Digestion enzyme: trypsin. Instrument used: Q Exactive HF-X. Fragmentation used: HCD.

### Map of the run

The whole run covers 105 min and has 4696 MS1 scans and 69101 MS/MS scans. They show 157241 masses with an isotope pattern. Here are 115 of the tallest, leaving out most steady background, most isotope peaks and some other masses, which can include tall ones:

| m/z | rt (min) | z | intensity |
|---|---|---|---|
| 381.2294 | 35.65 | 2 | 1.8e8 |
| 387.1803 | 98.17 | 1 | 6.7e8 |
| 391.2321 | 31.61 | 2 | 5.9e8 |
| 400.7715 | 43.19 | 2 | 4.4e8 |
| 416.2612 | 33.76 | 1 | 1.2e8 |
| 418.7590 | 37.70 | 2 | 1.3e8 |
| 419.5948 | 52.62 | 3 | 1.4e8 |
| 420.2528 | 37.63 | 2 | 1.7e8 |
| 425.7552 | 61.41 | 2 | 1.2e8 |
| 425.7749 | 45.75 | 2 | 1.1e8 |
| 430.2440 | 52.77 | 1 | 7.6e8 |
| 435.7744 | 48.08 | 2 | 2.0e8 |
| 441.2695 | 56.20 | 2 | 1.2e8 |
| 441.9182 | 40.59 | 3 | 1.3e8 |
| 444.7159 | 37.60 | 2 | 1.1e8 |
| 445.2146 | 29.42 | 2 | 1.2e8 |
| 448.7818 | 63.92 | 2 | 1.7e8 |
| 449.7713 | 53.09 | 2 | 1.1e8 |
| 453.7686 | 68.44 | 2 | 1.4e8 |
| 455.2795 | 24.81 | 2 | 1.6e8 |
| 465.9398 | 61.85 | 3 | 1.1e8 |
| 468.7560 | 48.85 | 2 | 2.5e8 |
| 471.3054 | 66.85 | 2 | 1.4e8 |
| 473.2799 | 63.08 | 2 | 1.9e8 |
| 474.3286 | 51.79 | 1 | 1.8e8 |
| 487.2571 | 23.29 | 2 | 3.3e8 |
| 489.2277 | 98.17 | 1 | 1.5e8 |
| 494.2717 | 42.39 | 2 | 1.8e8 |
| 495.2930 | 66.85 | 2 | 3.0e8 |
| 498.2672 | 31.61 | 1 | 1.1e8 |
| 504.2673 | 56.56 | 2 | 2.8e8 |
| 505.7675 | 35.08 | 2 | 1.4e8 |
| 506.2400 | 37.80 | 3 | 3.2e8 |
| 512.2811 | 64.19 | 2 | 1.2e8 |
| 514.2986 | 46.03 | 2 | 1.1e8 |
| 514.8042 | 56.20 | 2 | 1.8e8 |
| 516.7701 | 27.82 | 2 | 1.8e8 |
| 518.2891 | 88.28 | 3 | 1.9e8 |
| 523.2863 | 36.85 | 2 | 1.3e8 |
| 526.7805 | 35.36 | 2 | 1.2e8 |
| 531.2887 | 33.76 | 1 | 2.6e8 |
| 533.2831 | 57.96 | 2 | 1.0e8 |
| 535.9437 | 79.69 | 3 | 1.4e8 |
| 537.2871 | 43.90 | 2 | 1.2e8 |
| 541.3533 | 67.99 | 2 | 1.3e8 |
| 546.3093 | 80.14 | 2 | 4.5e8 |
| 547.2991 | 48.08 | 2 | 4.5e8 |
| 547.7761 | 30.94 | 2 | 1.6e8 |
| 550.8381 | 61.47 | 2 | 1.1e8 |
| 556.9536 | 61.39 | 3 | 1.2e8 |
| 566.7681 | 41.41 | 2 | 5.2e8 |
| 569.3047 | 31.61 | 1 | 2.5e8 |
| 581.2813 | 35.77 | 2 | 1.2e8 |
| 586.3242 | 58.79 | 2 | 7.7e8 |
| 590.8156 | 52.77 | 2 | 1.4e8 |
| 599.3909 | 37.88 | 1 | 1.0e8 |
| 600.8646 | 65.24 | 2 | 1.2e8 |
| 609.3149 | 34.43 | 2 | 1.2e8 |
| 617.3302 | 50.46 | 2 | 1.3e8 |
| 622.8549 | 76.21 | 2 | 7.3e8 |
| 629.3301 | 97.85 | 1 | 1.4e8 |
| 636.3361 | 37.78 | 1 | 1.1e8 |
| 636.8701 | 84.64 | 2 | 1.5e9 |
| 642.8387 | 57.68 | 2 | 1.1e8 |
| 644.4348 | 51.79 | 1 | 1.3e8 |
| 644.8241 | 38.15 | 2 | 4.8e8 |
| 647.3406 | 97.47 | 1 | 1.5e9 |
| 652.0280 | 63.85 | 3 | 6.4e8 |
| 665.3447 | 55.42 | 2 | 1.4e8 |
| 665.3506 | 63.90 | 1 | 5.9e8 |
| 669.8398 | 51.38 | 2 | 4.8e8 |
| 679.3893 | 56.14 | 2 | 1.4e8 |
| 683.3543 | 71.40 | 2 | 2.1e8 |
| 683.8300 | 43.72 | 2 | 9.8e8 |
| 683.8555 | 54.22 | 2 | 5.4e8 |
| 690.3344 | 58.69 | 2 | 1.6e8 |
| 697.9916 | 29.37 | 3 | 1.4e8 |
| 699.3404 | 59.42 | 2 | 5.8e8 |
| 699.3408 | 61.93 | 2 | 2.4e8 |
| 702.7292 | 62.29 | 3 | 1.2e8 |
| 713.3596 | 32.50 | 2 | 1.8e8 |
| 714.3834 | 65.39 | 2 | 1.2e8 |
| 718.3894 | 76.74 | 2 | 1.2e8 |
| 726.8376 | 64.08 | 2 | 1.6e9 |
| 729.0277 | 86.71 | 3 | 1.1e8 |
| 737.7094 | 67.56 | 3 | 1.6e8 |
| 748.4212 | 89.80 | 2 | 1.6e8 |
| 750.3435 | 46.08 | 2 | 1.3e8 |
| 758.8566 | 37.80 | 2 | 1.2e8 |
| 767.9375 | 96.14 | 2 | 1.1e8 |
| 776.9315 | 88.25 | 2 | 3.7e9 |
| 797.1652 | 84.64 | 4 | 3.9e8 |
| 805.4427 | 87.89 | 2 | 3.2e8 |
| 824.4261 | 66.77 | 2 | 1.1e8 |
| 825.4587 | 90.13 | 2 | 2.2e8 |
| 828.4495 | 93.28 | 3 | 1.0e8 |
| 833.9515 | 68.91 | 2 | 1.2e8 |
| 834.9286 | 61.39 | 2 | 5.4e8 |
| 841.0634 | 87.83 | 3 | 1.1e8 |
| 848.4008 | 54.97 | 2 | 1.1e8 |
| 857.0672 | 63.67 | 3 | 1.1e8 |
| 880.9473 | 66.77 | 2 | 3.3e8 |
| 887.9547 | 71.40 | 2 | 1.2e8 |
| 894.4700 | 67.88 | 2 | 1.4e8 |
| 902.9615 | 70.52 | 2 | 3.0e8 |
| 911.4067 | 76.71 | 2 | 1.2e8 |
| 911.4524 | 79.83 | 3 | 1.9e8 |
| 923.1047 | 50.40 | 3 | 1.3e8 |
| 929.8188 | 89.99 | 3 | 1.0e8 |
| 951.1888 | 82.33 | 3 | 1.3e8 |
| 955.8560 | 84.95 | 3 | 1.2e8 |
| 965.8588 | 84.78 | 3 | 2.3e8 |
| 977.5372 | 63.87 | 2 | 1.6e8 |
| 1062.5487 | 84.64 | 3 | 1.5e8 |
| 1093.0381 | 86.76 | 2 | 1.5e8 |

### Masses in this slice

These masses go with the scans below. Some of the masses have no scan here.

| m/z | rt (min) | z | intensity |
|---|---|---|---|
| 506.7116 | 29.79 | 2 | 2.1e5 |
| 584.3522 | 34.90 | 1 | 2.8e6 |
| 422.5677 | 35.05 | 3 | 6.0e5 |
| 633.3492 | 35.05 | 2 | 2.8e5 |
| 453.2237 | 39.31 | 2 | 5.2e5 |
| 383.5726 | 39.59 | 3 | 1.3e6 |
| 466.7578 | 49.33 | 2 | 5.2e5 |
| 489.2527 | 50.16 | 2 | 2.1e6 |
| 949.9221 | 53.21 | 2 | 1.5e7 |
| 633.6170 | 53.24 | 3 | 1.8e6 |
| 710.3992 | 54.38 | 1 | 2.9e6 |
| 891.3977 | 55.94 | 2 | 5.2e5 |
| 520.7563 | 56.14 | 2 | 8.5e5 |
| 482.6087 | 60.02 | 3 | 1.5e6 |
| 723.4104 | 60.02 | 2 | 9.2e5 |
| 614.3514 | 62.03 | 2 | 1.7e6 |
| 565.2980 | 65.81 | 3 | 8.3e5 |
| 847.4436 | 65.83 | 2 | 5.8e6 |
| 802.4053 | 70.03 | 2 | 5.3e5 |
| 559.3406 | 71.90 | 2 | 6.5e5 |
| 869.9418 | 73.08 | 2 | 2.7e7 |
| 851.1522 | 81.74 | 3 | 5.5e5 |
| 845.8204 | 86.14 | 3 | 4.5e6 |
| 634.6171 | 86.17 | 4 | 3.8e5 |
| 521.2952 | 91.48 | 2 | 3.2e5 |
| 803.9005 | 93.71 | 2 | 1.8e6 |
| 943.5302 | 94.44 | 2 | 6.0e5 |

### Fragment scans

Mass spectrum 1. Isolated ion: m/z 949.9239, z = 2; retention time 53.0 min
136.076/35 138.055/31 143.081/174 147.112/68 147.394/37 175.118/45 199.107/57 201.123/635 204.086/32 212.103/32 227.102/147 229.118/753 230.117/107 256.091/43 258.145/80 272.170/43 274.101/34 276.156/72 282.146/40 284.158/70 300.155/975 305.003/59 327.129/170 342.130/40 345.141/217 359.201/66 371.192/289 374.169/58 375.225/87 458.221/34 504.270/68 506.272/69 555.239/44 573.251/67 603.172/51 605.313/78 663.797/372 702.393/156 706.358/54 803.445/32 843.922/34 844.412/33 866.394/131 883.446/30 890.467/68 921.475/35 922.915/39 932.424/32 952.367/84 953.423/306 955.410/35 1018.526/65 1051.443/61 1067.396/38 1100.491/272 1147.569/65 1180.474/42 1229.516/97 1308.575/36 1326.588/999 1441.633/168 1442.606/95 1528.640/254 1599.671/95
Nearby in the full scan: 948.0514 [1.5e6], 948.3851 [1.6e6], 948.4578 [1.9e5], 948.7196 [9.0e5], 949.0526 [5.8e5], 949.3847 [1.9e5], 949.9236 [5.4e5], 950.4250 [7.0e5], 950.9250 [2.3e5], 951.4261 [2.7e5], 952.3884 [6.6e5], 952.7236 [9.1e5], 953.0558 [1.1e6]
Peptide candidates:
* DIAASDPEFSC[+57.0215]TTEVEK (prob. 0.99)
Marked peaks:
| m/z | ion |
|---|---|
| 143.081 | AA internal |
| 147.112 | y1 |
| 199.107 | PE-CO internal |
| 201.123 | a2 |
| 227.102 | PE internal |
| 229.118 | b2 |
| 256.091 | ASD-H2O internal |
| 258.145 | y2-H2O |
| 274.101 | ASD internal |
| 276.156 | y2 |
| 282.146 | b3-H2O |
| 300.155 | b3 |
| 342.130 | DPE internal |
| 345.141 | AASD internal |
| 371.192 | b4 |
| 374.169 | PEF internal |
| 375.225 | y3 |
| 458.221 | b5 |
| 504.270 | y4 |
| 555.239 | b6-H2O |
| 573.251 | b6 |
| 605.313 | y5 |
| 663.797 | y11²⁺ |
| 706.358 | y6 |
| 866.394 | y7 |
| 953.423 | y8 |
| 1100.491 | y9 |
| 1229.516 | y10 |
| 1308.575 | y11-H2O |
| 1326.588 | y11 |
| 1441.633 | y12 |
| 1528.640 | y13 |
| 1599.671 | y14 |

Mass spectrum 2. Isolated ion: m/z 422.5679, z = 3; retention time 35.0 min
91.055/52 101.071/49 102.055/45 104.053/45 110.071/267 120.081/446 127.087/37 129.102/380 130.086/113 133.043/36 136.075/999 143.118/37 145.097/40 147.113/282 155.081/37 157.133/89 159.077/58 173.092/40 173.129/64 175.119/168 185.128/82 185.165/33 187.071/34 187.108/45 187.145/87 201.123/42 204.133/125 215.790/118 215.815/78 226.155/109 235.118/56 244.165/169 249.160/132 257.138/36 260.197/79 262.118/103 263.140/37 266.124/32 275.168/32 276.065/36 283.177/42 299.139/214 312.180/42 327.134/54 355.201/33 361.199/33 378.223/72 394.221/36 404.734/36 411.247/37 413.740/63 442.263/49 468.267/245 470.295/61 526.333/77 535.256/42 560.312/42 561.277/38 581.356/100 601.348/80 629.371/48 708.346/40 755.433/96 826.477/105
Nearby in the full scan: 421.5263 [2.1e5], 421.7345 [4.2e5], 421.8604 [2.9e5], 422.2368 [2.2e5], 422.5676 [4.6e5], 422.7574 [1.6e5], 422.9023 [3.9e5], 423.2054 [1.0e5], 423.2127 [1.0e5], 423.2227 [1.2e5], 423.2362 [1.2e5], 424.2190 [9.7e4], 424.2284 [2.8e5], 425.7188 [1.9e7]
Peptide candidates:
* YYIATQGPKPK (prob. 0.85)
Marked peaks:
| m/z | ion |
|---|---|
| 101.071 | immonium Q |
| 129.102 | y1-H2O |
| 130.086 | y1-NH3 |
| 136.075 | immonium Y |
| 147.113 | y1 |
| 226.155 | y2-H2O |
| 244.165 | y2 |
| 283.177 | GPK internal |
| 299.139 | a2 |
| 327.134 | b2 |
| 378.223 | y7²⁺ |
| 404.734 | y8-H2O²⁺ |
| 413.740 | y8²⁺ |
| 526.333 | y5 |
| 755.433 | y7 |
| 826.477 | y8 |

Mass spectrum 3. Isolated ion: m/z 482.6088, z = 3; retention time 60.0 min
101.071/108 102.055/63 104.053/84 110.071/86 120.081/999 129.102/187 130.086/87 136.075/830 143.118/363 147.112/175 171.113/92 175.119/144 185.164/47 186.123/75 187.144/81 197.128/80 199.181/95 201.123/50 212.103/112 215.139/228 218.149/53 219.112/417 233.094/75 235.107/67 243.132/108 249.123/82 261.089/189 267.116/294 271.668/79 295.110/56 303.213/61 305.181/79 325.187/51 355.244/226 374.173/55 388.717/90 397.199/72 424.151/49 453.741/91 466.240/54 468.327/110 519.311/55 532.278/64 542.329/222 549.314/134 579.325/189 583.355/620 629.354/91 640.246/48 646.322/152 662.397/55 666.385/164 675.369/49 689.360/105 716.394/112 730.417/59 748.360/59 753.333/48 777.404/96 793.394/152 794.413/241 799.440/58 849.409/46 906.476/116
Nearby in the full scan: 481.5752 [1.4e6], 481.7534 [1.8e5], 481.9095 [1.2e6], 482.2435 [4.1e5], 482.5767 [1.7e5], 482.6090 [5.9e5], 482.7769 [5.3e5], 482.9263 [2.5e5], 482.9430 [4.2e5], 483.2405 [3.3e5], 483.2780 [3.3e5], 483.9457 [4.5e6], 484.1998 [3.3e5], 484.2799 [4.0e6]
Peptide candidates:
* RVVIDFSSPNIAK (prob. 0.99)
Marked peaks:
| m/z | ion |
|---|---|
| 120.081 | b2-NH3²⁺ |
| 129.102 | y1-H2O |
| 130.086 | y1-NH3 |
| 147.112 | y1 |
| 201.123 | y2-NH3 |
| 218.149 | y2 |
| 271.668 | y5²⁺ |
| 325.187 | PNI internal |
| 355.244 | b3 |
| 468.327 | b4 |
| 542.329 | y5 |
| 583.355 | b5 |
| 629.354 | y6 |
| 716.394 | y7 |
| 730.417 | b6 |
| 799.440 | b7-H2O |

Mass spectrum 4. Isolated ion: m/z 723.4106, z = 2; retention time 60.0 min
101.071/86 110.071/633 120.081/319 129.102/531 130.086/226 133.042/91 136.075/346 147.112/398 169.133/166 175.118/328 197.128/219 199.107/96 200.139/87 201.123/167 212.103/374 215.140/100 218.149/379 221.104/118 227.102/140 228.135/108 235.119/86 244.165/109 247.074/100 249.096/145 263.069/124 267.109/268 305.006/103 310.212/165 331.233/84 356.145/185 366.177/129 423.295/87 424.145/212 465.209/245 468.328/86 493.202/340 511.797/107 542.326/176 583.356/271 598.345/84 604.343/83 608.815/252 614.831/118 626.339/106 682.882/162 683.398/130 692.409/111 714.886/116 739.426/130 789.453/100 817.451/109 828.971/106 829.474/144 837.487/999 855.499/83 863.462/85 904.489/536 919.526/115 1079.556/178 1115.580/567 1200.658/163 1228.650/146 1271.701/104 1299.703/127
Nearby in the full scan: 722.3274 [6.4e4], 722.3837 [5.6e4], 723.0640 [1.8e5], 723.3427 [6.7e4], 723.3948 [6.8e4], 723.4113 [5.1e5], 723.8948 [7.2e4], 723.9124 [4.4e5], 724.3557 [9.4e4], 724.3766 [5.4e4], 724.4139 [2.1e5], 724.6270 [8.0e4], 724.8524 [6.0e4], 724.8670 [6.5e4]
Same neutral mass as scan 3, at another charge and at about the same time. Shared peaks include scan 3's b4, b5, y1, y2 and y5.
Peptide candidates:
* RVVIDFSSPNIAK (prob. 0.99)
Marked peaks:
| m/z | ion |
|---|---|
| 120.081 | immonium F |
| 129.102 | y1-H2O |
| 130.086 | y1-NH3 |
| 147.112 | y1 |
| 200.139 | y2-H2O |
| 201.123 | y2-NH3 |
| 218.149 | y2 |
| 331.233 | y3 |
| 468.328 | b4 |
| 542.326 | y5 |
| 583.356 | b5 |
| 614.831 | b11²⁺ |
| 714.886 | parent-NH3²⁺ |
| 817.451 | b7 |
| 863.462 | y8 |
| 904.489 | b8 |
| 1115.580 | b10 |
| 1228.650 | b11 |
| 1271.701 | y12-H2O |
| 1299.703 | b12 |

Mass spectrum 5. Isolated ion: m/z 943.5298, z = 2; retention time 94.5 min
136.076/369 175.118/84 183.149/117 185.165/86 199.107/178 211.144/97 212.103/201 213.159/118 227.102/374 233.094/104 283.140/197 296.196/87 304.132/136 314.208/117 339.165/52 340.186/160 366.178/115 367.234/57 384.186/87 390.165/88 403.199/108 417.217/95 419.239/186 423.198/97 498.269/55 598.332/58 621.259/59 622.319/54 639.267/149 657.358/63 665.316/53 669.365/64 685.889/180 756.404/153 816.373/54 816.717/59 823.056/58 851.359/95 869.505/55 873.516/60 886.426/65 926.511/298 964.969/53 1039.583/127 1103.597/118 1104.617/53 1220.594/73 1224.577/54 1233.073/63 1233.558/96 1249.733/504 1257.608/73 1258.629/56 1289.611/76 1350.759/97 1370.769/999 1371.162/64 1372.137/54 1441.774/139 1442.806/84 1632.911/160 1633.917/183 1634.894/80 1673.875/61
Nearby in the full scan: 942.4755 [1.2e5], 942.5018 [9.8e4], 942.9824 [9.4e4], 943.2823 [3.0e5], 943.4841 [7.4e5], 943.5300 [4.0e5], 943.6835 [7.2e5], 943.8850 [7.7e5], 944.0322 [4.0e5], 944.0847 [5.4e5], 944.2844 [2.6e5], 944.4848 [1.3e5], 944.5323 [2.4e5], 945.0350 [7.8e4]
Peptide candidates:
* VLTMAPGLTELEIVPFR (prob. 0.90)
Marked peaks:
| m/z | ion |
|---|---|
| 175.118 | y1 |
| 185.165 | a2 |
| 213.159 | b2 |
| 296.196 | b3-H2O |
| 304.132 | TMA internal |
| 314.208 | b3 |
| 417.217 | LTMA internal |
| 419.239 | y3 |
| 498.269 | b5-H2O |
| 685.889 | y12²⁺ |
| 873.516 | y7 |
| 1103.597 | y9 |
| 1370.769 | y12 |
| 1673.875 | y15 |

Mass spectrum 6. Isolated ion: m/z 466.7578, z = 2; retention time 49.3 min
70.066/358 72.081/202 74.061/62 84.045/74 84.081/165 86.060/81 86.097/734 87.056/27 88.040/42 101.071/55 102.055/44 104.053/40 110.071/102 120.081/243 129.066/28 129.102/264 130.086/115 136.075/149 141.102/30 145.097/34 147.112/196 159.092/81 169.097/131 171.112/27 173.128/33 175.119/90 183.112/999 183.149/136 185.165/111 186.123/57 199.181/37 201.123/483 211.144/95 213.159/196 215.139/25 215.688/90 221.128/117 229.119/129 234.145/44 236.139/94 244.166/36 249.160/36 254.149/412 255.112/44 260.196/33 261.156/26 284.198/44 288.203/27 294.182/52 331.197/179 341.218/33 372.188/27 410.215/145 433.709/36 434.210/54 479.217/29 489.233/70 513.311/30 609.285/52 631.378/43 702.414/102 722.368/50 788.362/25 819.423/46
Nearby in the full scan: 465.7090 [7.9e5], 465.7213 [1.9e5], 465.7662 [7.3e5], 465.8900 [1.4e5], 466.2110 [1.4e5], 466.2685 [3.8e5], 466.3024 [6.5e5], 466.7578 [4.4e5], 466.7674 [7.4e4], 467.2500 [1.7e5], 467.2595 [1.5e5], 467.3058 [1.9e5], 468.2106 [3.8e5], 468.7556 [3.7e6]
Peptide candidates:
* LPLYDPSK (prob. 0.90)
Marked peaks:
| m/z | ion |
|---|---|
| 70.066 | immonium P |
| 84.081 | immonium K-NH3 |
| 86.097 | immonium L/I |
| 88.040 | immonium D |
| 129.102 | y1-H2O |
| 130.086 | y1-NH3 |
| 136.075 | immonium Y |
| 147.112 | y1 |
| 183.149 | a2 |
| 211.144 | b2 |
| 234.145 | y2 |
| 331.197 | y3 |
| 410.215 | y7²⁺ |
| 489.233 | PLYD internal |
| 609.285 | y5 |
| 722.368 | y6 |
| 819.423 | y7 |

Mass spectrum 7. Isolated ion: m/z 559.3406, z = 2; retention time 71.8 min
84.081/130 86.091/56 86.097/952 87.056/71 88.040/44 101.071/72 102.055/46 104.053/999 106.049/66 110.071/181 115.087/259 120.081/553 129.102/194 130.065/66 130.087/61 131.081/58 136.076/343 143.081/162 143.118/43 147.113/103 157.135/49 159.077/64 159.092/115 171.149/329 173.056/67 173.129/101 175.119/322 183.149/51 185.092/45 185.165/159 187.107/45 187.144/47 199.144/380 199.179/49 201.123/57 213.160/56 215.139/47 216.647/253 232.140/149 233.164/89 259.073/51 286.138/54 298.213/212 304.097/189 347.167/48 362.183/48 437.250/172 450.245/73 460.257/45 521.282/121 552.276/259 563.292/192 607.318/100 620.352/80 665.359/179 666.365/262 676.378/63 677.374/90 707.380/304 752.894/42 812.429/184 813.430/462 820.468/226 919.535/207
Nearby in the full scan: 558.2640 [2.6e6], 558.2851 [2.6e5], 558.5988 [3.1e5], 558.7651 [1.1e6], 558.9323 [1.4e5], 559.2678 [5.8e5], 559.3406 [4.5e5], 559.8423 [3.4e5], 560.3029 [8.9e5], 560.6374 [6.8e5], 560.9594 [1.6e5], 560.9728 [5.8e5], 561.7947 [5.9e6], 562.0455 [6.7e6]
Peptide candidates:
* VVVISVAGAFR (prob. 0.99)
Marked peaks:
| m/z | ion |
|---|---|
| 86.097 | immonium L/I |
| 120.081 | immonium F |
| 171.149 | a2 |
| 175.119 | y1 |
| 199.144 | b2 |
| 298.213 | b3 |
| 450.245 | y4 |
| 521.282 | y5 |
| 620.352 | y6 |
| 707.380 | y7 |
| 820.468 | y8 |
| 919.535 | y9 |

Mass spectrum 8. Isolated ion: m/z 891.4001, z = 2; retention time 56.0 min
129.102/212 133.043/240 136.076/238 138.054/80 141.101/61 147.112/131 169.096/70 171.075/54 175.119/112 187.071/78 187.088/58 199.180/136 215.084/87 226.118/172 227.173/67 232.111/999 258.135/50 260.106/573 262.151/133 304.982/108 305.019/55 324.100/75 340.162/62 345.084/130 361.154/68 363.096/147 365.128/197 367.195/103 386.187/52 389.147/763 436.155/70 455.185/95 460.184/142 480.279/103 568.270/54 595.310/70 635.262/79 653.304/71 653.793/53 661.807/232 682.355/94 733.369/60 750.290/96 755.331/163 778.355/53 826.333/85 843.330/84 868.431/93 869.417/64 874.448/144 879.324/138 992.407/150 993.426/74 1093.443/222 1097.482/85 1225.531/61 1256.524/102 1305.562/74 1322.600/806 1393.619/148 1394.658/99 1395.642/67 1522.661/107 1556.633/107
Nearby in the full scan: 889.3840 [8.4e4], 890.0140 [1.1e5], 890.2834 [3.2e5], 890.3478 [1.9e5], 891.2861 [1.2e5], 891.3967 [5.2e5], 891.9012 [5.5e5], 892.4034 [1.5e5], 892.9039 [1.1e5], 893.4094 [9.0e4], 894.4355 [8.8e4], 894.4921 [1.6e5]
Peptide candidates:
* C[+57.0215]VEAPQNDIC[+57.0215]DLGYK (prob. 0.99)
Marked peaks:
| m/z | ion |
|---|---|
| 129.102 | y1-H2O |
| 133.043 | a1 |
| 136.076 | immonium Y |
| 141.101 | AP-CO internal |
| 147.112 | y1 |
| 169.096 | AP internal |
| 226.118 | PQ internal |
| 232.111 | a2 |
| 260.106 | b2 |
| 340.162 | PQN internal |
| 361.154 | a3 |
| 367.195 | y3 |
| 389.147 | b3 |
| 455.185 | PQND internal |
| 460.184 | b4 |
| 480.279 | y4 |
| 568.270 | PQNDI internal |
| 595.310 | y5 |
| 653.304 | y11-NH3²⁺ |
| 661.807 | y11²⁺ |
| 755.331 | y6 |
| 868.431 | y7 |
| 1097.482 | y9 |
| 1225.531 | y10 |
| 1305.562 | y11-NH3 |
| 1322.600 | y11 |
| 1393.619 | y12 |
| 1522.661 | y13 |

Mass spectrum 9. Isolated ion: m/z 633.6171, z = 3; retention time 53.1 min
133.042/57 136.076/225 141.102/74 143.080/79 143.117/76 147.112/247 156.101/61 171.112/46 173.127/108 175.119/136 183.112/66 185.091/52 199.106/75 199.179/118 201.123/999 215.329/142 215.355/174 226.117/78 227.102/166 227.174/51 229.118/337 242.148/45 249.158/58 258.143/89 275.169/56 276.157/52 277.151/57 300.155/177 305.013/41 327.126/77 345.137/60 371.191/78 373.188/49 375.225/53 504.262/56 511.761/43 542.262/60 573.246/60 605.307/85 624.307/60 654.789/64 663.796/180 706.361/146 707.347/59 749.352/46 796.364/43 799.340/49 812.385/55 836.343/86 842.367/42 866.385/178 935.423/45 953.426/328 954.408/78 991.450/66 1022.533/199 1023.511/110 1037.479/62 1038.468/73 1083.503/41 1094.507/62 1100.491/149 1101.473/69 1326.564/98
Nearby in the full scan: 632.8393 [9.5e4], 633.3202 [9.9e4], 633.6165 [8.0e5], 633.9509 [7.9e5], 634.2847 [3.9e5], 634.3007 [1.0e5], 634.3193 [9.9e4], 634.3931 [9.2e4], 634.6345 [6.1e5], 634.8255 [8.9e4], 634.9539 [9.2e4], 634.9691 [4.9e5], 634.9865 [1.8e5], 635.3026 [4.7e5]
The same neutral mass as scan 1, at another charge and at about the same time. Recurring here: that scan's y4, y5, y6, y7, y8, y9, y11 and y11²⁺.
Peptide candidates:
* DIAASDPEFSC[+57.0215]TTEVEK (prob. 0.99)
Marked peaks:
| m/z | ion |
|---|---|
| 133.042 | immonium C(cam) |
| 143.080 | AA internal |
| 147.112 | y1 |
| 199.106 | PE-CO internal |
| 201.123 | a2 |
| 227.102 | PE internal |
| 229.118 | b2 |
| 258.143 | y2-H2O |
| 276.157 | y2 |
| 300.155 | b3 |
| 345.137 | AASD internal |
| 371.191 | b4 |
| 375.225 | y3 |
| 504.262 | y4 |
| 573.246 | b6 |
| 605.307 | y5 |
| 654.789 | y11-H2O²⁺ |
| 663.796 | y11²⁺ |
| 706.361 | y6 |
| 799.340 | b8 |
| 866.385 | y7 |
| 935.423 | y8-H2O |
| 953.426 | y8 |
| 1100.491 | y9 |
| 1326.564 | y11 |

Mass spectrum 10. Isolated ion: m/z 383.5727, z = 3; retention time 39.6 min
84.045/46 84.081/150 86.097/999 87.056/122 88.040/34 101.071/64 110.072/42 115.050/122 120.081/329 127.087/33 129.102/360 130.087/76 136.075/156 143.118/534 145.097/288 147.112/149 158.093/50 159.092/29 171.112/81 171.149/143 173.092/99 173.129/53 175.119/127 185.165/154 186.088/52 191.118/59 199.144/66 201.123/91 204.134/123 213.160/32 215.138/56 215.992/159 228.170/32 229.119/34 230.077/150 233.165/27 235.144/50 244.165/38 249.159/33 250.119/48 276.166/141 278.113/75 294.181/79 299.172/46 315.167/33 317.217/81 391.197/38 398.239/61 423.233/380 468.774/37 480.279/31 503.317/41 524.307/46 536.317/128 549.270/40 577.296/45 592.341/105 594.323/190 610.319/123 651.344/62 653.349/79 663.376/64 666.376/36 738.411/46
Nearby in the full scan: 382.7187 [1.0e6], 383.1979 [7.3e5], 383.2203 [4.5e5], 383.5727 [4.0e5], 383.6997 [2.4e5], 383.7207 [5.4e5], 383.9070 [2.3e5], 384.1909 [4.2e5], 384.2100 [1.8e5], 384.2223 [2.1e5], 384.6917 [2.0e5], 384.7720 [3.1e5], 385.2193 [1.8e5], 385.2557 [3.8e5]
Peptide candidates:
* IVVVKPDGPPK (prob. 0.99)
Marked peaks:
| m/z | ion |
|---|---|
| 84.081 | immonium K-NH3 |
| 86.097 | immonium L/I |
| 88.040 | immonium D |
| 129.102 | y1-H2O |
| 130.087 | y1-NH3 |
| 147.112 | y1 |
| 171.112 | y3²⁺ |
| 185.165 | a2 |
| 213.160 | b2 |
| 244.165 | y2 |
| 398.239 | y4 |
| 468.774 | y9²⁺ |
| 610.319 | y6 |
| 738.411 | y7 |

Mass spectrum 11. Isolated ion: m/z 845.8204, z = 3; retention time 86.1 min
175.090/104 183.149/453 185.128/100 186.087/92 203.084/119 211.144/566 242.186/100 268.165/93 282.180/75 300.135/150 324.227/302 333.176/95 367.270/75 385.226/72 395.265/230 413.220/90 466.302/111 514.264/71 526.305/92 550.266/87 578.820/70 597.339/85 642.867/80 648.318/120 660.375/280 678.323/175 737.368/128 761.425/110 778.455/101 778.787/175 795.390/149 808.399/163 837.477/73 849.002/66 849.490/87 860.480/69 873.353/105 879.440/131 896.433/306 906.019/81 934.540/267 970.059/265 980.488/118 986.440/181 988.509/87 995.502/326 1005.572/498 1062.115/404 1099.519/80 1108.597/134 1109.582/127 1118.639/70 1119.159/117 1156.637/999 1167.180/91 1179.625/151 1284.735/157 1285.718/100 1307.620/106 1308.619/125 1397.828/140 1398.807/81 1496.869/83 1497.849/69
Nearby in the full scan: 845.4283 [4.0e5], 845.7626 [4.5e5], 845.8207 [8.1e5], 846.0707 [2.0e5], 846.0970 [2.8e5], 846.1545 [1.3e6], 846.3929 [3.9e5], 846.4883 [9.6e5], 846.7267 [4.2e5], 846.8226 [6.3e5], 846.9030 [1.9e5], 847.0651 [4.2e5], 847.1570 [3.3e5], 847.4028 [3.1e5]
Peptide candidates:
* MAPLLAAGNTVVLKPAQVTPMTALK (prob. 0.99)
Marked peaks:
| m/z | ion |
|---|---|
| 175.090 | a2 |
| 183.149 | PL-CO internal |
| 185.128 | LA internal |
| 203.084 | b2 |
| 211.144 | PL internal |
| 242.186 | y2-H2O |
| 282.180 | APL internal |
| 300.135 | b3 |
| 324.227 | PLL internal |
| 385.226 | a4 |
| 395.265 | APLL internal |
| 413.220 | b4 |
| 466.302 | PLLAA internal |
| 514.264 | PMTAL internal |
| 526.305 | b5 |
| 578.820 | y11²⁺ |
| 597.339 | b6 |
| 642.867 | y12²⁺ |
| 660.375 | y6 |
| 761.425 | y7 |
| 778.455 | y23³⁺ |
| 778.787 | y23³⁺ M+1 |
| 849.002 | y16²⁺ |
| 860.480 | y8 |
| 906.019 | y17²⁺ |
| 934.540 | y18²⁺ |
| 970.059 | y19²⁺ |
| 1005.572 | y20²⁺ |
| 1062.115 | y21²⁺ |
| 1118.639 | y22²⁺ |
| 1156.637 | y11 |
| 1167.180 | y23²⁺ |
| 1284.735 | y12 |
| 1397.828 | y13 |
| 1496.869 | y14 |

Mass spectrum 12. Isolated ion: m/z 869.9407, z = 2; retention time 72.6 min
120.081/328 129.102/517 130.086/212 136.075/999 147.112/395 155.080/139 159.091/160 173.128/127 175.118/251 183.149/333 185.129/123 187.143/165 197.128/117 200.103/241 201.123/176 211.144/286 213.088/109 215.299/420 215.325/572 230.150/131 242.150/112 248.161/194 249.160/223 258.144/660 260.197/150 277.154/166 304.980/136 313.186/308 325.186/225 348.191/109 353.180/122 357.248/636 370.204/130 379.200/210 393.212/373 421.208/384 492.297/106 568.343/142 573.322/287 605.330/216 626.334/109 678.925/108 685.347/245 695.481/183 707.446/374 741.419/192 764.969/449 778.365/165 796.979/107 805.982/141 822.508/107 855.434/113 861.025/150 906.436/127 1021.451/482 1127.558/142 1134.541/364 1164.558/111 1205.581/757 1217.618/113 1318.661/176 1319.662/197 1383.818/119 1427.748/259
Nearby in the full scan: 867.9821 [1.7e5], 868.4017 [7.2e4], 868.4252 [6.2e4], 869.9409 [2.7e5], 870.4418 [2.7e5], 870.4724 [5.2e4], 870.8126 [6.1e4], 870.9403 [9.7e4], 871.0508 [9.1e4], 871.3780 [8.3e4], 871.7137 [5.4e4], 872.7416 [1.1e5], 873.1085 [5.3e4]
Peptide candidates:
* SGLYIAIDQNGDIMTK (prob. 0.99)
Marked peaks:
| m/z | ion |
|---|---|
| 129.102 | y1-H2O |
| 130.086 | y1-NH3 |
| 136.075 | immonium Y |
| 147.112 | y1 |
| 230.150 | a3 |
| 248.161 | y2 |
| 258.144 | b3 |
| 348.191 | YIA internal |
| 379.200 | y3 |
| 393.212 | a4 |
| 421.208 | b4 |
| 605.330 | b6 |
| 778.365 | y7 |
| 906.436 | y8 |
| 1021.451 | y9 |
| 1134.541 | y10 |
| 1205.581 | y11 |
| 1318.661 | y12 |
| 1319.662 | y12 M+1 |

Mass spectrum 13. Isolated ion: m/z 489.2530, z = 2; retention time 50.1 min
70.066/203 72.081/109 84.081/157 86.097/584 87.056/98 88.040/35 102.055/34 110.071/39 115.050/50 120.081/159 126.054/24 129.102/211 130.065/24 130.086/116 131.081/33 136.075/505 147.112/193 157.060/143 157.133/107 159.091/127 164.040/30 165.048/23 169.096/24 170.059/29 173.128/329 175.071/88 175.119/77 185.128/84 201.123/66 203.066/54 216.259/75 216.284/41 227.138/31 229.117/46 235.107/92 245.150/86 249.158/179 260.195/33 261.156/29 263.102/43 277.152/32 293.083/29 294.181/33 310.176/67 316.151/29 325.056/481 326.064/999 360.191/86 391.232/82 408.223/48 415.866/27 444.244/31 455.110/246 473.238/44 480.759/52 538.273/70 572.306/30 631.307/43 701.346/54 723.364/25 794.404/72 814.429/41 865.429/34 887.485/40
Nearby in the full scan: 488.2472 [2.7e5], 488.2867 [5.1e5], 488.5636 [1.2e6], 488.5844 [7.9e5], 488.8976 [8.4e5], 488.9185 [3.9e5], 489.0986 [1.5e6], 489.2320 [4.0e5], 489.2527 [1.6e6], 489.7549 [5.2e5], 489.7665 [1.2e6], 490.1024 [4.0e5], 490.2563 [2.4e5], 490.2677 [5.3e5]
Peptide candidates:
* YLEVYYK (prob. 0.99)
Marked peaks:
| m/z | ion |
|---|---|
| 72.081 | immonium V |
| 84.081 | immonium K-NH3 |
| 86.097 | immonium L/I |
| 102.055 | immonium E |
| 129.102 | y1-H2O |
| 130.086 | y1-NH3 |
| 136.075 | immonium Y |
| 147.112 | y1 |
| 249.158 | a2 |
| 277.152 | b2 |
| 310.176 | y2 |
| 473.238 | y3 |
| 572.306 | y4 |
| 701.346 | y5 |
| 814.429 | y6 |

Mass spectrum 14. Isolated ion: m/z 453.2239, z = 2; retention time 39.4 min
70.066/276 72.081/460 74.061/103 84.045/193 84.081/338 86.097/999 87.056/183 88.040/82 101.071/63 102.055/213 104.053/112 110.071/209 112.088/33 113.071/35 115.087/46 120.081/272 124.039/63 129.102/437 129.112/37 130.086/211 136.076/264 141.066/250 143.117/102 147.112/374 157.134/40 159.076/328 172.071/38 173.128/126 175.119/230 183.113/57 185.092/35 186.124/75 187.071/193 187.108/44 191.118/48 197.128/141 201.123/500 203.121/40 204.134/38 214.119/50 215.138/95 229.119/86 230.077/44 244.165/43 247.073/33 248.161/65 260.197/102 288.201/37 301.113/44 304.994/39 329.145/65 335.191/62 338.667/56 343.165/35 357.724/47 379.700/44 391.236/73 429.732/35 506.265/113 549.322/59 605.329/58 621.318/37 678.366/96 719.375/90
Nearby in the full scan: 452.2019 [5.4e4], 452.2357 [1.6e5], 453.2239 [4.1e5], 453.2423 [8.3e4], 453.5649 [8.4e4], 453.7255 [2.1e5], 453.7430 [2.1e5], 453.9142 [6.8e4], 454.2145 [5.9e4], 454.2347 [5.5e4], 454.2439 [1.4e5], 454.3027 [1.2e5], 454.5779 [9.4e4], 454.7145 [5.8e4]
Peptide candidates:
* GENVDMLK (prob. 0.90)
Marked peaks:
| m/z | ion |
|---|---|
| 72.081 | immonium V |
| 84.045 | immonium E-H2O |
| 84.081 | immonium K-NH3 |
| 86.097 | immonium L/I |
| 87.056 | immonium N |
| 88.040 | immonium D |
| 102.055 | immonium E |
| 104.053 | immonium M |
| 129.102 | y1-H2O |
| 130.086 | y1-NH3 |
| 147.112 | y1 |
| 159.076 | a2 |
| 187.071 | b2 |
| 260.197 | y2 |
| 301.113 | b3 |
| 329.145 | NVD internal |
| 391.236 | y3 |
| 506.265 | y4 |
| 605.329 | y5 |
| 719.375 | y6 |

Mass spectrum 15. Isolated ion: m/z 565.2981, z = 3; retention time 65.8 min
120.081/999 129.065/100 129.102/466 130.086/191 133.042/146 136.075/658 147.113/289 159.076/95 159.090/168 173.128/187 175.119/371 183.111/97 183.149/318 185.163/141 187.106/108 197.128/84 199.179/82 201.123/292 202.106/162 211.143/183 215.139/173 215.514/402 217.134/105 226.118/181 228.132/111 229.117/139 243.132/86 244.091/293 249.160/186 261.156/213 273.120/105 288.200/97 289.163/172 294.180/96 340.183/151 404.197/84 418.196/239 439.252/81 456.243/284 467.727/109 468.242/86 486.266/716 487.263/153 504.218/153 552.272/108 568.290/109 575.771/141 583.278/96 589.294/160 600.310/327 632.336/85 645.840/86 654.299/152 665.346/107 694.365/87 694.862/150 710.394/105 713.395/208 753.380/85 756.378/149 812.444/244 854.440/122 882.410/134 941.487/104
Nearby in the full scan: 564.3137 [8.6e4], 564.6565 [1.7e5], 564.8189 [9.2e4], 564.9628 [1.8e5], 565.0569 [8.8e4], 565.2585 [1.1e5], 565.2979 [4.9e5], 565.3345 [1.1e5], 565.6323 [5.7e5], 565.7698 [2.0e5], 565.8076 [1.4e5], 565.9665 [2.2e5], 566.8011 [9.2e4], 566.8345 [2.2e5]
Peptide candidates:
* AGDAPLEVEVLNPQNK (prob. 0.99)
Marked peaks:
| m/z | ion |
|---|---|
| 129.065 | b2 |
| 129.102 | y1-H2O |
| 130.086 | y1-NH3 |
| 147.113 | y1 |
| 244.091 | b3 |
| 261.156 | y2 |
| 340.183 | PLE internal |
| 439.252 | PLEV internal |
| 456.243 | EVLN internal |
| 486.266 | y4 |
| 583.278 | y5-NH3 |
| 600.310 | y5 |
| 654.299 | b7 |
| 713.395 | y6 |
| 753.380 | b8 |
| 882.410 | b9 |
| 941.487 | y8 |

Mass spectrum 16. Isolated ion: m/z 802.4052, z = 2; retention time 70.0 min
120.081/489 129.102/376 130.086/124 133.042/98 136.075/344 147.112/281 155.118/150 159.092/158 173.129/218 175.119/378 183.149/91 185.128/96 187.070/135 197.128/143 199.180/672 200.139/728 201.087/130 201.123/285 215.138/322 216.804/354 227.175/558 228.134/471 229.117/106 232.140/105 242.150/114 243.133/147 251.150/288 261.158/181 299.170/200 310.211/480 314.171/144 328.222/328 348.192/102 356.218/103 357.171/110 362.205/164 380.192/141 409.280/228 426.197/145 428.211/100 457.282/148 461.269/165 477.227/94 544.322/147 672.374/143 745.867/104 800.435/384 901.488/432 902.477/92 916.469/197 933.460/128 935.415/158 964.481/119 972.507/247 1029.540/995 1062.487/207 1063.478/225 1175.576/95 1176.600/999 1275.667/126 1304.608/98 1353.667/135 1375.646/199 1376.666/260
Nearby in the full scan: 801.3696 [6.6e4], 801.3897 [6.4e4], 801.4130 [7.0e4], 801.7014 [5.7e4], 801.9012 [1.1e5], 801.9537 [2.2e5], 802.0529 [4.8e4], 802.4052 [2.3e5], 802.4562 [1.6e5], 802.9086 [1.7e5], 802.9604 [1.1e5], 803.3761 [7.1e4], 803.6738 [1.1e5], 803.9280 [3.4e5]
Peptide candidates:
* NIAELEDLEDVTNK picked at isotope +1 (prob. 0.90)
Marked peaks:
| m/z | ion |
|---|---|
| 129.102 | y1-H2O |
| 130.086 | y1-NH3 |
| 147.112 | y1 |
| 200.139 | a2 |
| 228.134 | b2 |
| 261.158 | y2 |
| 299.170 | b3 |
| 314.171 | IAE internal |
| 362.205 | y3 |
| 428.211 | b4 |
| 461.269 | y4 |
| 933.460 | y8 |
| 1062.487 | y9 |
| 1175.576 | y10 |
| 1304.608 | y11 |
| 1375.646 | y12 |

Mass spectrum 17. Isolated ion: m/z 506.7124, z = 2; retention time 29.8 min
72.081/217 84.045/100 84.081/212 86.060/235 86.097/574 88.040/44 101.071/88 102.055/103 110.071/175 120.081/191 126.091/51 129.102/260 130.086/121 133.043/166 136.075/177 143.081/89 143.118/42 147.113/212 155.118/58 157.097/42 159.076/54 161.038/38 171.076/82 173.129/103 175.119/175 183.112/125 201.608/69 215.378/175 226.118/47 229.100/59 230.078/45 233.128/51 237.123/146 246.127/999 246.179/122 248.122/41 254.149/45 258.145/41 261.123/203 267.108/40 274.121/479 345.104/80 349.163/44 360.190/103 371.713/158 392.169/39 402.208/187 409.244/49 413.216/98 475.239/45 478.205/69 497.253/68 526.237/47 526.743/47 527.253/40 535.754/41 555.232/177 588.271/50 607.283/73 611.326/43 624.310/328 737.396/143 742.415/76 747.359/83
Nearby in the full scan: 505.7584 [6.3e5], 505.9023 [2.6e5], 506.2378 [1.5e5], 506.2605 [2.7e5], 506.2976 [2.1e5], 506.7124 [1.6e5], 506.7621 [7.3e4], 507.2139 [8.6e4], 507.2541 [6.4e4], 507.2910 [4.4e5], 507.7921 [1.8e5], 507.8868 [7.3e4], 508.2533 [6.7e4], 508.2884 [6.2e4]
Peptide candidates:
* DNDIYC[+57.0215]GR (prob. 0.95)
Marked peaks:
| m/z | ion |
|---|---|
| 86.097 | immonium L/I |
| 88.040 | a1 |
| 133.043 | immonium C(cam) |
| 136.075 | immonium Y |
| 175.119 | y1 |
| 230.078 | b2 |
| 345.104 | b3 |
| 392.169 | y3 |
| 555.232 | y4 |

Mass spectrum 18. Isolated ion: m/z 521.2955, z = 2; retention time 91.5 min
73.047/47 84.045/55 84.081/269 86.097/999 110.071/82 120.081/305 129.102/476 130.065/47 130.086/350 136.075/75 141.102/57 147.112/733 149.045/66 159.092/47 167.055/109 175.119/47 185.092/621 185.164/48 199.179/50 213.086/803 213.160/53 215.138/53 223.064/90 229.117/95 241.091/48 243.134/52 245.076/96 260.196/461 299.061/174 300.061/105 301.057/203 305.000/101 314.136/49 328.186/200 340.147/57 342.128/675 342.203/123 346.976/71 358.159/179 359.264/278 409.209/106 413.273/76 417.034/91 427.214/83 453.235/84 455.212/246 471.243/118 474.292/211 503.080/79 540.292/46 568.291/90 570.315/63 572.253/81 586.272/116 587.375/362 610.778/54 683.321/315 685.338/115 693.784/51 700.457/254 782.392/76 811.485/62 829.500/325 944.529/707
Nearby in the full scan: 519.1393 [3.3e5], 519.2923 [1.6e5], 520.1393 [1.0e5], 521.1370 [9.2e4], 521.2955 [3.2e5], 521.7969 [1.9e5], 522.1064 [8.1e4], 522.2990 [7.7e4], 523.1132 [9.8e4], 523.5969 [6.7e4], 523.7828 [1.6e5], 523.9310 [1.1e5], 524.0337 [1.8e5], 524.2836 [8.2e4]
Peptide candidates:
* EVEPLDVIK (prob. 0.99)
Marked peaks:
| m/z | ion |
|---|---|
| 84.045 | immonium E-H2O |
| 84.081 | immonium K-NH3 |
| 86.097 | immonium L/I |
| 129.102 | y1-H2O |
| 130.086 | y1-NH3 |
| 147.112 | y1 |
| 229.117 | b2 |
| 260.196 | y2 |
| 328.186 | LDV internal |
| 340.147 | b3-H2O |
| 358.159 | b3 |
| 359.264 | y3 |
| 455.212 | b4 |
| 474.292 | y4 |
| 568.291 | b5 |
| 587.375 | y5 |
| 683.321 | b6 |
| 782.392 | b7 |

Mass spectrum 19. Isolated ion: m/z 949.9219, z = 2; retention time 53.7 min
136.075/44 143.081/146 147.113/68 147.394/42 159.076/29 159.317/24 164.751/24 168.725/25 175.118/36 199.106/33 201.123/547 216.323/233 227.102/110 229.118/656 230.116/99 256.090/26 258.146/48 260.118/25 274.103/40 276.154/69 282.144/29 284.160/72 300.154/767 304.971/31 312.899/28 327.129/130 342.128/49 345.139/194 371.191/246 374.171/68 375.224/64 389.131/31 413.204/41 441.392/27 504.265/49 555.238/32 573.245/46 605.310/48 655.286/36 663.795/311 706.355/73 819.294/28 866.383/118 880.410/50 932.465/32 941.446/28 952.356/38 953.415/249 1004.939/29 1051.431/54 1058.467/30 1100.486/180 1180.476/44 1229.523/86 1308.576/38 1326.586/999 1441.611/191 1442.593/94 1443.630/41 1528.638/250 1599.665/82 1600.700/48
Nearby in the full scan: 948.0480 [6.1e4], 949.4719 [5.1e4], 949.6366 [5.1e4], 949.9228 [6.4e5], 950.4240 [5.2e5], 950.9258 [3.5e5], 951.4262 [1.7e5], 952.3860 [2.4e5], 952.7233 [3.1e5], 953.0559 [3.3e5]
Same neutral mass as scan 9, at another charge. The peaks in common include that scan's y4, y5, y6, y7, y8, y9, y11 and y11²⁺.
Peptide candidates:
* DIAASDPEFSC[+57.0215]TTEVEK (prob. 0.99)
Marked peaks:
| m/z | ion |
|---|---|
| 143.081 | AA internal |
| 147.113 | y1 |
| 159.076 | AS internal |
| 199.106 | PE-CO internal |
| 201.123 | a2 |
| 227.102 | PE internal |
| 229.118 | b2 |
| 256.090 | ASD-H2O internal |
| 258.146 | y2-H2O |
| 274.103 | ASD internal |
| 276.154 | y2 |
| 282.144 | b3-H2O |
| 300.154 | b3 |
| 342.128 | DPE internal |
| 345.139 | AASD internal |
| 371.191 | b4 |
| 374.171 | PEF internal |
| 375.224 | y3 |
| 504.265 | y4 |
| 555.238 | b6-H2O |
| 573.245 | b6 |
| 605.310 | y5 |
| 655.286 | y11-NH3²⁺ |
| 663.795 | y11²⁺ |
| 706.355 | y6 |
| 866.383 | y7 |
| 953.415 | y8 |
| 1100.486 | y9 |
| 1229.523 | y10 |
| 1308.576 | y11-H2O |
| 1326.586 | y11 |
| 1441.611 | y12 |
| 1528.638 | y13 |
| 1599.665 | y14 |

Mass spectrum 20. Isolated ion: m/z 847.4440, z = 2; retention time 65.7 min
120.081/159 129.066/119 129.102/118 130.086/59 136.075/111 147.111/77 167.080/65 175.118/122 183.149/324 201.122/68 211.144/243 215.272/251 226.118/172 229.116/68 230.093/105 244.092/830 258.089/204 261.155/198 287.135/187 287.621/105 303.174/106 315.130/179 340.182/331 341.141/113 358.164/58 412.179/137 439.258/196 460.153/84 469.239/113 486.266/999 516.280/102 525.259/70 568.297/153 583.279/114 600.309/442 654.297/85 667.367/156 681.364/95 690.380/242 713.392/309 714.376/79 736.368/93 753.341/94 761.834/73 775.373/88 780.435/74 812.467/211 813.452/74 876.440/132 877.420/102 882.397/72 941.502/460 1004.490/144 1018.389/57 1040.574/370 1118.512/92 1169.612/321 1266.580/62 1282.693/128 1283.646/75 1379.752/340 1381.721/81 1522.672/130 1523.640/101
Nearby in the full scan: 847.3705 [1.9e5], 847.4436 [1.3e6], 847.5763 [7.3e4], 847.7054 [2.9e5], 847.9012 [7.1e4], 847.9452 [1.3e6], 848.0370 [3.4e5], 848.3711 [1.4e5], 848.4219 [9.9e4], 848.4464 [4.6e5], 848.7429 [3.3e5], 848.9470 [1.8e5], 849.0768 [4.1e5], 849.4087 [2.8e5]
The same neutral mass as scan 15, at another charge and at about the same time. Recurring here: that scan's b2, b3, y1, y2, y4, y5, y6 and y8.
Peptide candidates:
* AGDAPLEVEVLNPQNK (prob. 0.99)
Marked peaks:
| m/z | ion |
|---|---|
| 129.066 | b2 |
| 129.102 | y1-H2O |
| 130.086 | y1-NH3 |
| 147.111 | y1 |
| 183.149 | PL-CO internal |
| 201.122 | EV-CO internal |
| 211.144 | PL internal |
| 226.118 | PQ internal |
| 229.116 | EV internal |
| 244.092 | b3 |
| 261.155 | y2 |
| 287.135 | a4 |
| 315.130 | b4 |
| 412.179 | b5 |
| 469.239 | y4-NH3 |
| 486.266 | y4 |
| 525.259 | b6 |
| 568.297 | PLEVE internal |
| 583.279 | y5-NH3 |
| 600.309 | y5 |
| 667.367 | PLEVEV internal |
| 681.364 | y12-H2O²⁺ |
| 690.380 | y12²⁺ |
| 713.392 | y6 |
| 812.467 | y7 |
| 941.502 | y8 |
| 1040.574 | y9 |
| 1169.612 | y10 |
| 1282.693 | y11 |
| 1379.752 | y12 |

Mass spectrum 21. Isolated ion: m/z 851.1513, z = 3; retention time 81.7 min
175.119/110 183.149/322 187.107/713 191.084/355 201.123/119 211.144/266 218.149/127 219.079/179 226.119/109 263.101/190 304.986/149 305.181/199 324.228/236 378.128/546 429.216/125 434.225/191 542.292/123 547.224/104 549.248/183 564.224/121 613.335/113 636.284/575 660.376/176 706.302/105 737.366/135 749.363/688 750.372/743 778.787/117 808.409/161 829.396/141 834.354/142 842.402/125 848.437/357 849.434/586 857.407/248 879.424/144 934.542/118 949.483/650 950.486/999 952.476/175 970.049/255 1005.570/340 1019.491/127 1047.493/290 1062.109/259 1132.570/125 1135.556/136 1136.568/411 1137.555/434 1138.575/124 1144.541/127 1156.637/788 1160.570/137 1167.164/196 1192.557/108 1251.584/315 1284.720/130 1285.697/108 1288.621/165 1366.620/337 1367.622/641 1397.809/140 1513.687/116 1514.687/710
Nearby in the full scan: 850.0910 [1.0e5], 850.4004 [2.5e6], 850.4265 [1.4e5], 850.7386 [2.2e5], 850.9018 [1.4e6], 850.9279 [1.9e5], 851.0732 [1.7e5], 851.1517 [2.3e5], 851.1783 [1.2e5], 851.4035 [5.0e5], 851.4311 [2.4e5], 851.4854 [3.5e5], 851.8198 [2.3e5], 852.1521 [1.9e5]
Compared with scan 11, the neutral mass is about 15.99 Da heavier. Recurring here: that scan's y11, y12, y13, y18²⁺, y19²⁺, y20²⁺, y21²⁺ and y23²⁺. Shifted by that mass: that scan's b2 to 219.079, b4 to 429.216, b5 to 542.292, b6 to 613.335.
Peptide candidates:
* M[+15.9949]APLLAAGNTVVLKPAQVTPMTALK (prob. 0.90)
Marked peaks:
| m/z | ion |
|---|---|
| 191.084 | a2 |
| 219.079 | b2 |
| 429.216 | b4 |
| 542.292 | b5 |
| 613.335 | b6 |
| 660.376 | y6 |
| 934.542 | y18²⁺ |
| 970.049 | y19²⁺ |
| 1005.570 | y20²⁺ |
| 1062.109 | y21²⁺ |
| 1156.637 | y11 |
| 1167.164 | y23²⁺ |
| 1284.720 | y12 |
| 1397.809 | y13 |

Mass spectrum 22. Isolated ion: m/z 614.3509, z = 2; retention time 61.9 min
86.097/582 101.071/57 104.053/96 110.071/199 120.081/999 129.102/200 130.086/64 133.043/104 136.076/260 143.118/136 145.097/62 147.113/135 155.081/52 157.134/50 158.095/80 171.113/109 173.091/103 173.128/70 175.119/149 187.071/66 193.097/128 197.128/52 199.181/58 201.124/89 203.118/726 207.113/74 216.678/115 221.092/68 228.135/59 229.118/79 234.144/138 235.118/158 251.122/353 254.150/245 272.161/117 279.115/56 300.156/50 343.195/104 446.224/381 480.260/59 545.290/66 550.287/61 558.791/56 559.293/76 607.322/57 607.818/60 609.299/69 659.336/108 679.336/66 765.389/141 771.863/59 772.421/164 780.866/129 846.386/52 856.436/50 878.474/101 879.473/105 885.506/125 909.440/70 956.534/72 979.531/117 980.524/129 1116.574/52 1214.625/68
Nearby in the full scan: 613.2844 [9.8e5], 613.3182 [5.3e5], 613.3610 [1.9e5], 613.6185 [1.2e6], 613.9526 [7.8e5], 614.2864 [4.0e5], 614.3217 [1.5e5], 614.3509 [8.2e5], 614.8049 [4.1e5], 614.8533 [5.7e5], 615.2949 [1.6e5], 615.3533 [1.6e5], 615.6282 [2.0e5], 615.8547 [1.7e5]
Peptide candidates:
* ATVALLNVPDSK (prob. 0.99)
Marked peaks:
| m/z | ion |
|---|---|
| 86.097 | immonium L/I |
| 129.102 | y1-H2O |
| 130.086 | y1-NH3 |
| 145.097 | a2 |
| 147.113 | y1 |
| 155.081 | b2-H2O |
| 173.091 | b2 |
| 234.144 | y2 |
| 254.150 | b3-H2O |
| 272.161 | b3 |
| 343.195 | b4 |
| 446.224 | y4 |
| 545.290 | y5 |
| 659.336 | y6 |
| 772.421 | y7 |
| 885.506 | y8 |
| 956.534 | y9 |
Likely also present: FMADC[+57.0215]PHTIGVEFGTR (3+), giving y1 175.119, b2 279.115, y5 609.299, y7 765.389, y8 878.474, y10 1116.574

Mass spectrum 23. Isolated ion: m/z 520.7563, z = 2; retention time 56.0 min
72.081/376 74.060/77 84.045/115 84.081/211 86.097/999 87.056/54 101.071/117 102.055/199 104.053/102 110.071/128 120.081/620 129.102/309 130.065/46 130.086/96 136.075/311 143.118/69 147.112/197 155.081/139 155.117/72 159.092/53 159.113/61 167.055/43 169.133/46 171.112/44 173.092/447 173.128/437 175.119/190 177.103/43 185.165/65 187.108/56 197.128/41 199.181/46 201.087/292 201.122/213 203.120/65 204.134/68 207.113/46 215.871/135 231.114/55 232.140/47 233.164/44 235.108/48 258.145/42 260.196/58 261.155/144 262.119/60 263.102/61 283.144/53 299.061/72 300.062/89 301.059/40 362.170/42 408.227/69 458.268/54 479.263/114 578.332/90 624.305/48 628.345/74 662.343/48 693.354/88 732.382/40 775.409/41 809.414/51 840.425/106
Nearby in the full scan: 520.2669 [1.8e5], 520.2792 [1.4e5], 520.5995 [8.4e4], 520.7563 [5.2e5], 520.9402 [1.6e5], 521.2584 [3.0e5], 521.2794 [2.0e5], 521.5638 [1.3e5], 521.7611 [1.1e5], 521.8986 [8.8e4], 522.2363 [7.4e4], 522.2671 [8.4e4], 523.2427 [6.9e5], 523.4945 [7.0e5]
Peptide candidates:
* AEFDVAFNK (prob. 0.99)
Marked peaks:
| m/z | ion |
|---|---|
| 72.081 | immonium V |
| 84.045 | immonium E-H2O |
| 84.081 | immonium K-NH3 |
| 87.056 | immonium N |
| 102.055 | immonium E |
| 120.081 | immonium F |
| 129.102 | y1-H2O |
| 130.086 | y1-NH3 |
| 147.112 | y1 |
| 173.092 | a2 |
| 201.087 | b2 |
| 261.155 | y2 |
| 362.170 | FDV internal |
| 408.227 | y3 |
| 479.263 | y4 |
| 578.332 | y5 |
| 693.354 | y6 |
| 840.425 | y7 |

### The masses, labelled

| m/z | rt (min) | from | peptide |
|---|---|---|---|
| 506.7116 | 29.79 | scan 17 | DNDIYC[+57.0215]GR |
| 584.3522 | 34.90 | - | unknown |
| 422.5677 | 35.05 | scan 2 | YYIATQGPKPK |
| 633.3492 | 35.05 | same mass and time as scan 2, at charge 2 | YYIATQGPKPK |
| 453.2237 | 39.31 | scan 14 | GENVDMLK |
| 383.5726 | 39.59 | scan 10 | IVVVKPDGPPK |
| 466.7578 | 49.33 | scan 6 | LPLYDPSK |
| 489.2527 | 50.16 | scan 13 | YLEVYYK |
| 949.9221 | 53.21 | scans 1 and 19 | DIAASDPEFSC[+57.0215]TTEVEK |
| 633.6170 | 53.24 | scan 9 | DIAASDPEFSC[+57.0215]TTEVEK |
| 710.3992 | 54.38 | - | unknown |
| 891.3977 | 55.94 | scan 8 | C[+57.0215]VEAPQNDIC[+57.0215]DLGYK |
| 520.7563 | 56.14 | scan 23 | AEFDVAFNK |
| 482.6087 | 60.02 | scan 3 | RVVIDFSSPNIAK |
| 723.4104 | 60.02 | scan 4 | RVVIDFSSPNIAK |
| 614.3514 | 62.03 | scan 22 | ATVALLNVPDSK |
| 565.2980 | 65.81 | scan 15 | AGDAPLEVEVLNPQNK |
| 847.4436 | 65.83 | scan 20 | AGDAPLEVEVLNPQNK |
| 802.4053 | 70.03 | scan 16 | NIAELEDLEDVTNK picked at isotope +1 |
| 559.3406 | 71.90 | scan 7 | VVVISVAGAFR |
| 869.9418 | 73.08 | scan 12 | SGLYIAIDQNGDIMTK |
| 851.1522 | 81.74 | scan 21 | M[+15.9949]APLLAAGNTVVLKPAQVTPMTALK |
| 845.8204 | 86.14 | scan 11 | MAPLLAAGNTVVLKPAQVTPMTALK |
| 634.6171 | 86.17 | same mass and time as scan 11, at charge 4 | MAPLLAAGNTVVLKPAQVTPMTALK |
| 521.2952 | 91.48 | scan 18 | EVEPLDVIK |
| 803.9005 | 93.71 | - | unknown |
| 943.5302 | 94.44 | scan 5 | VLTMAPGLTELEIVPFR |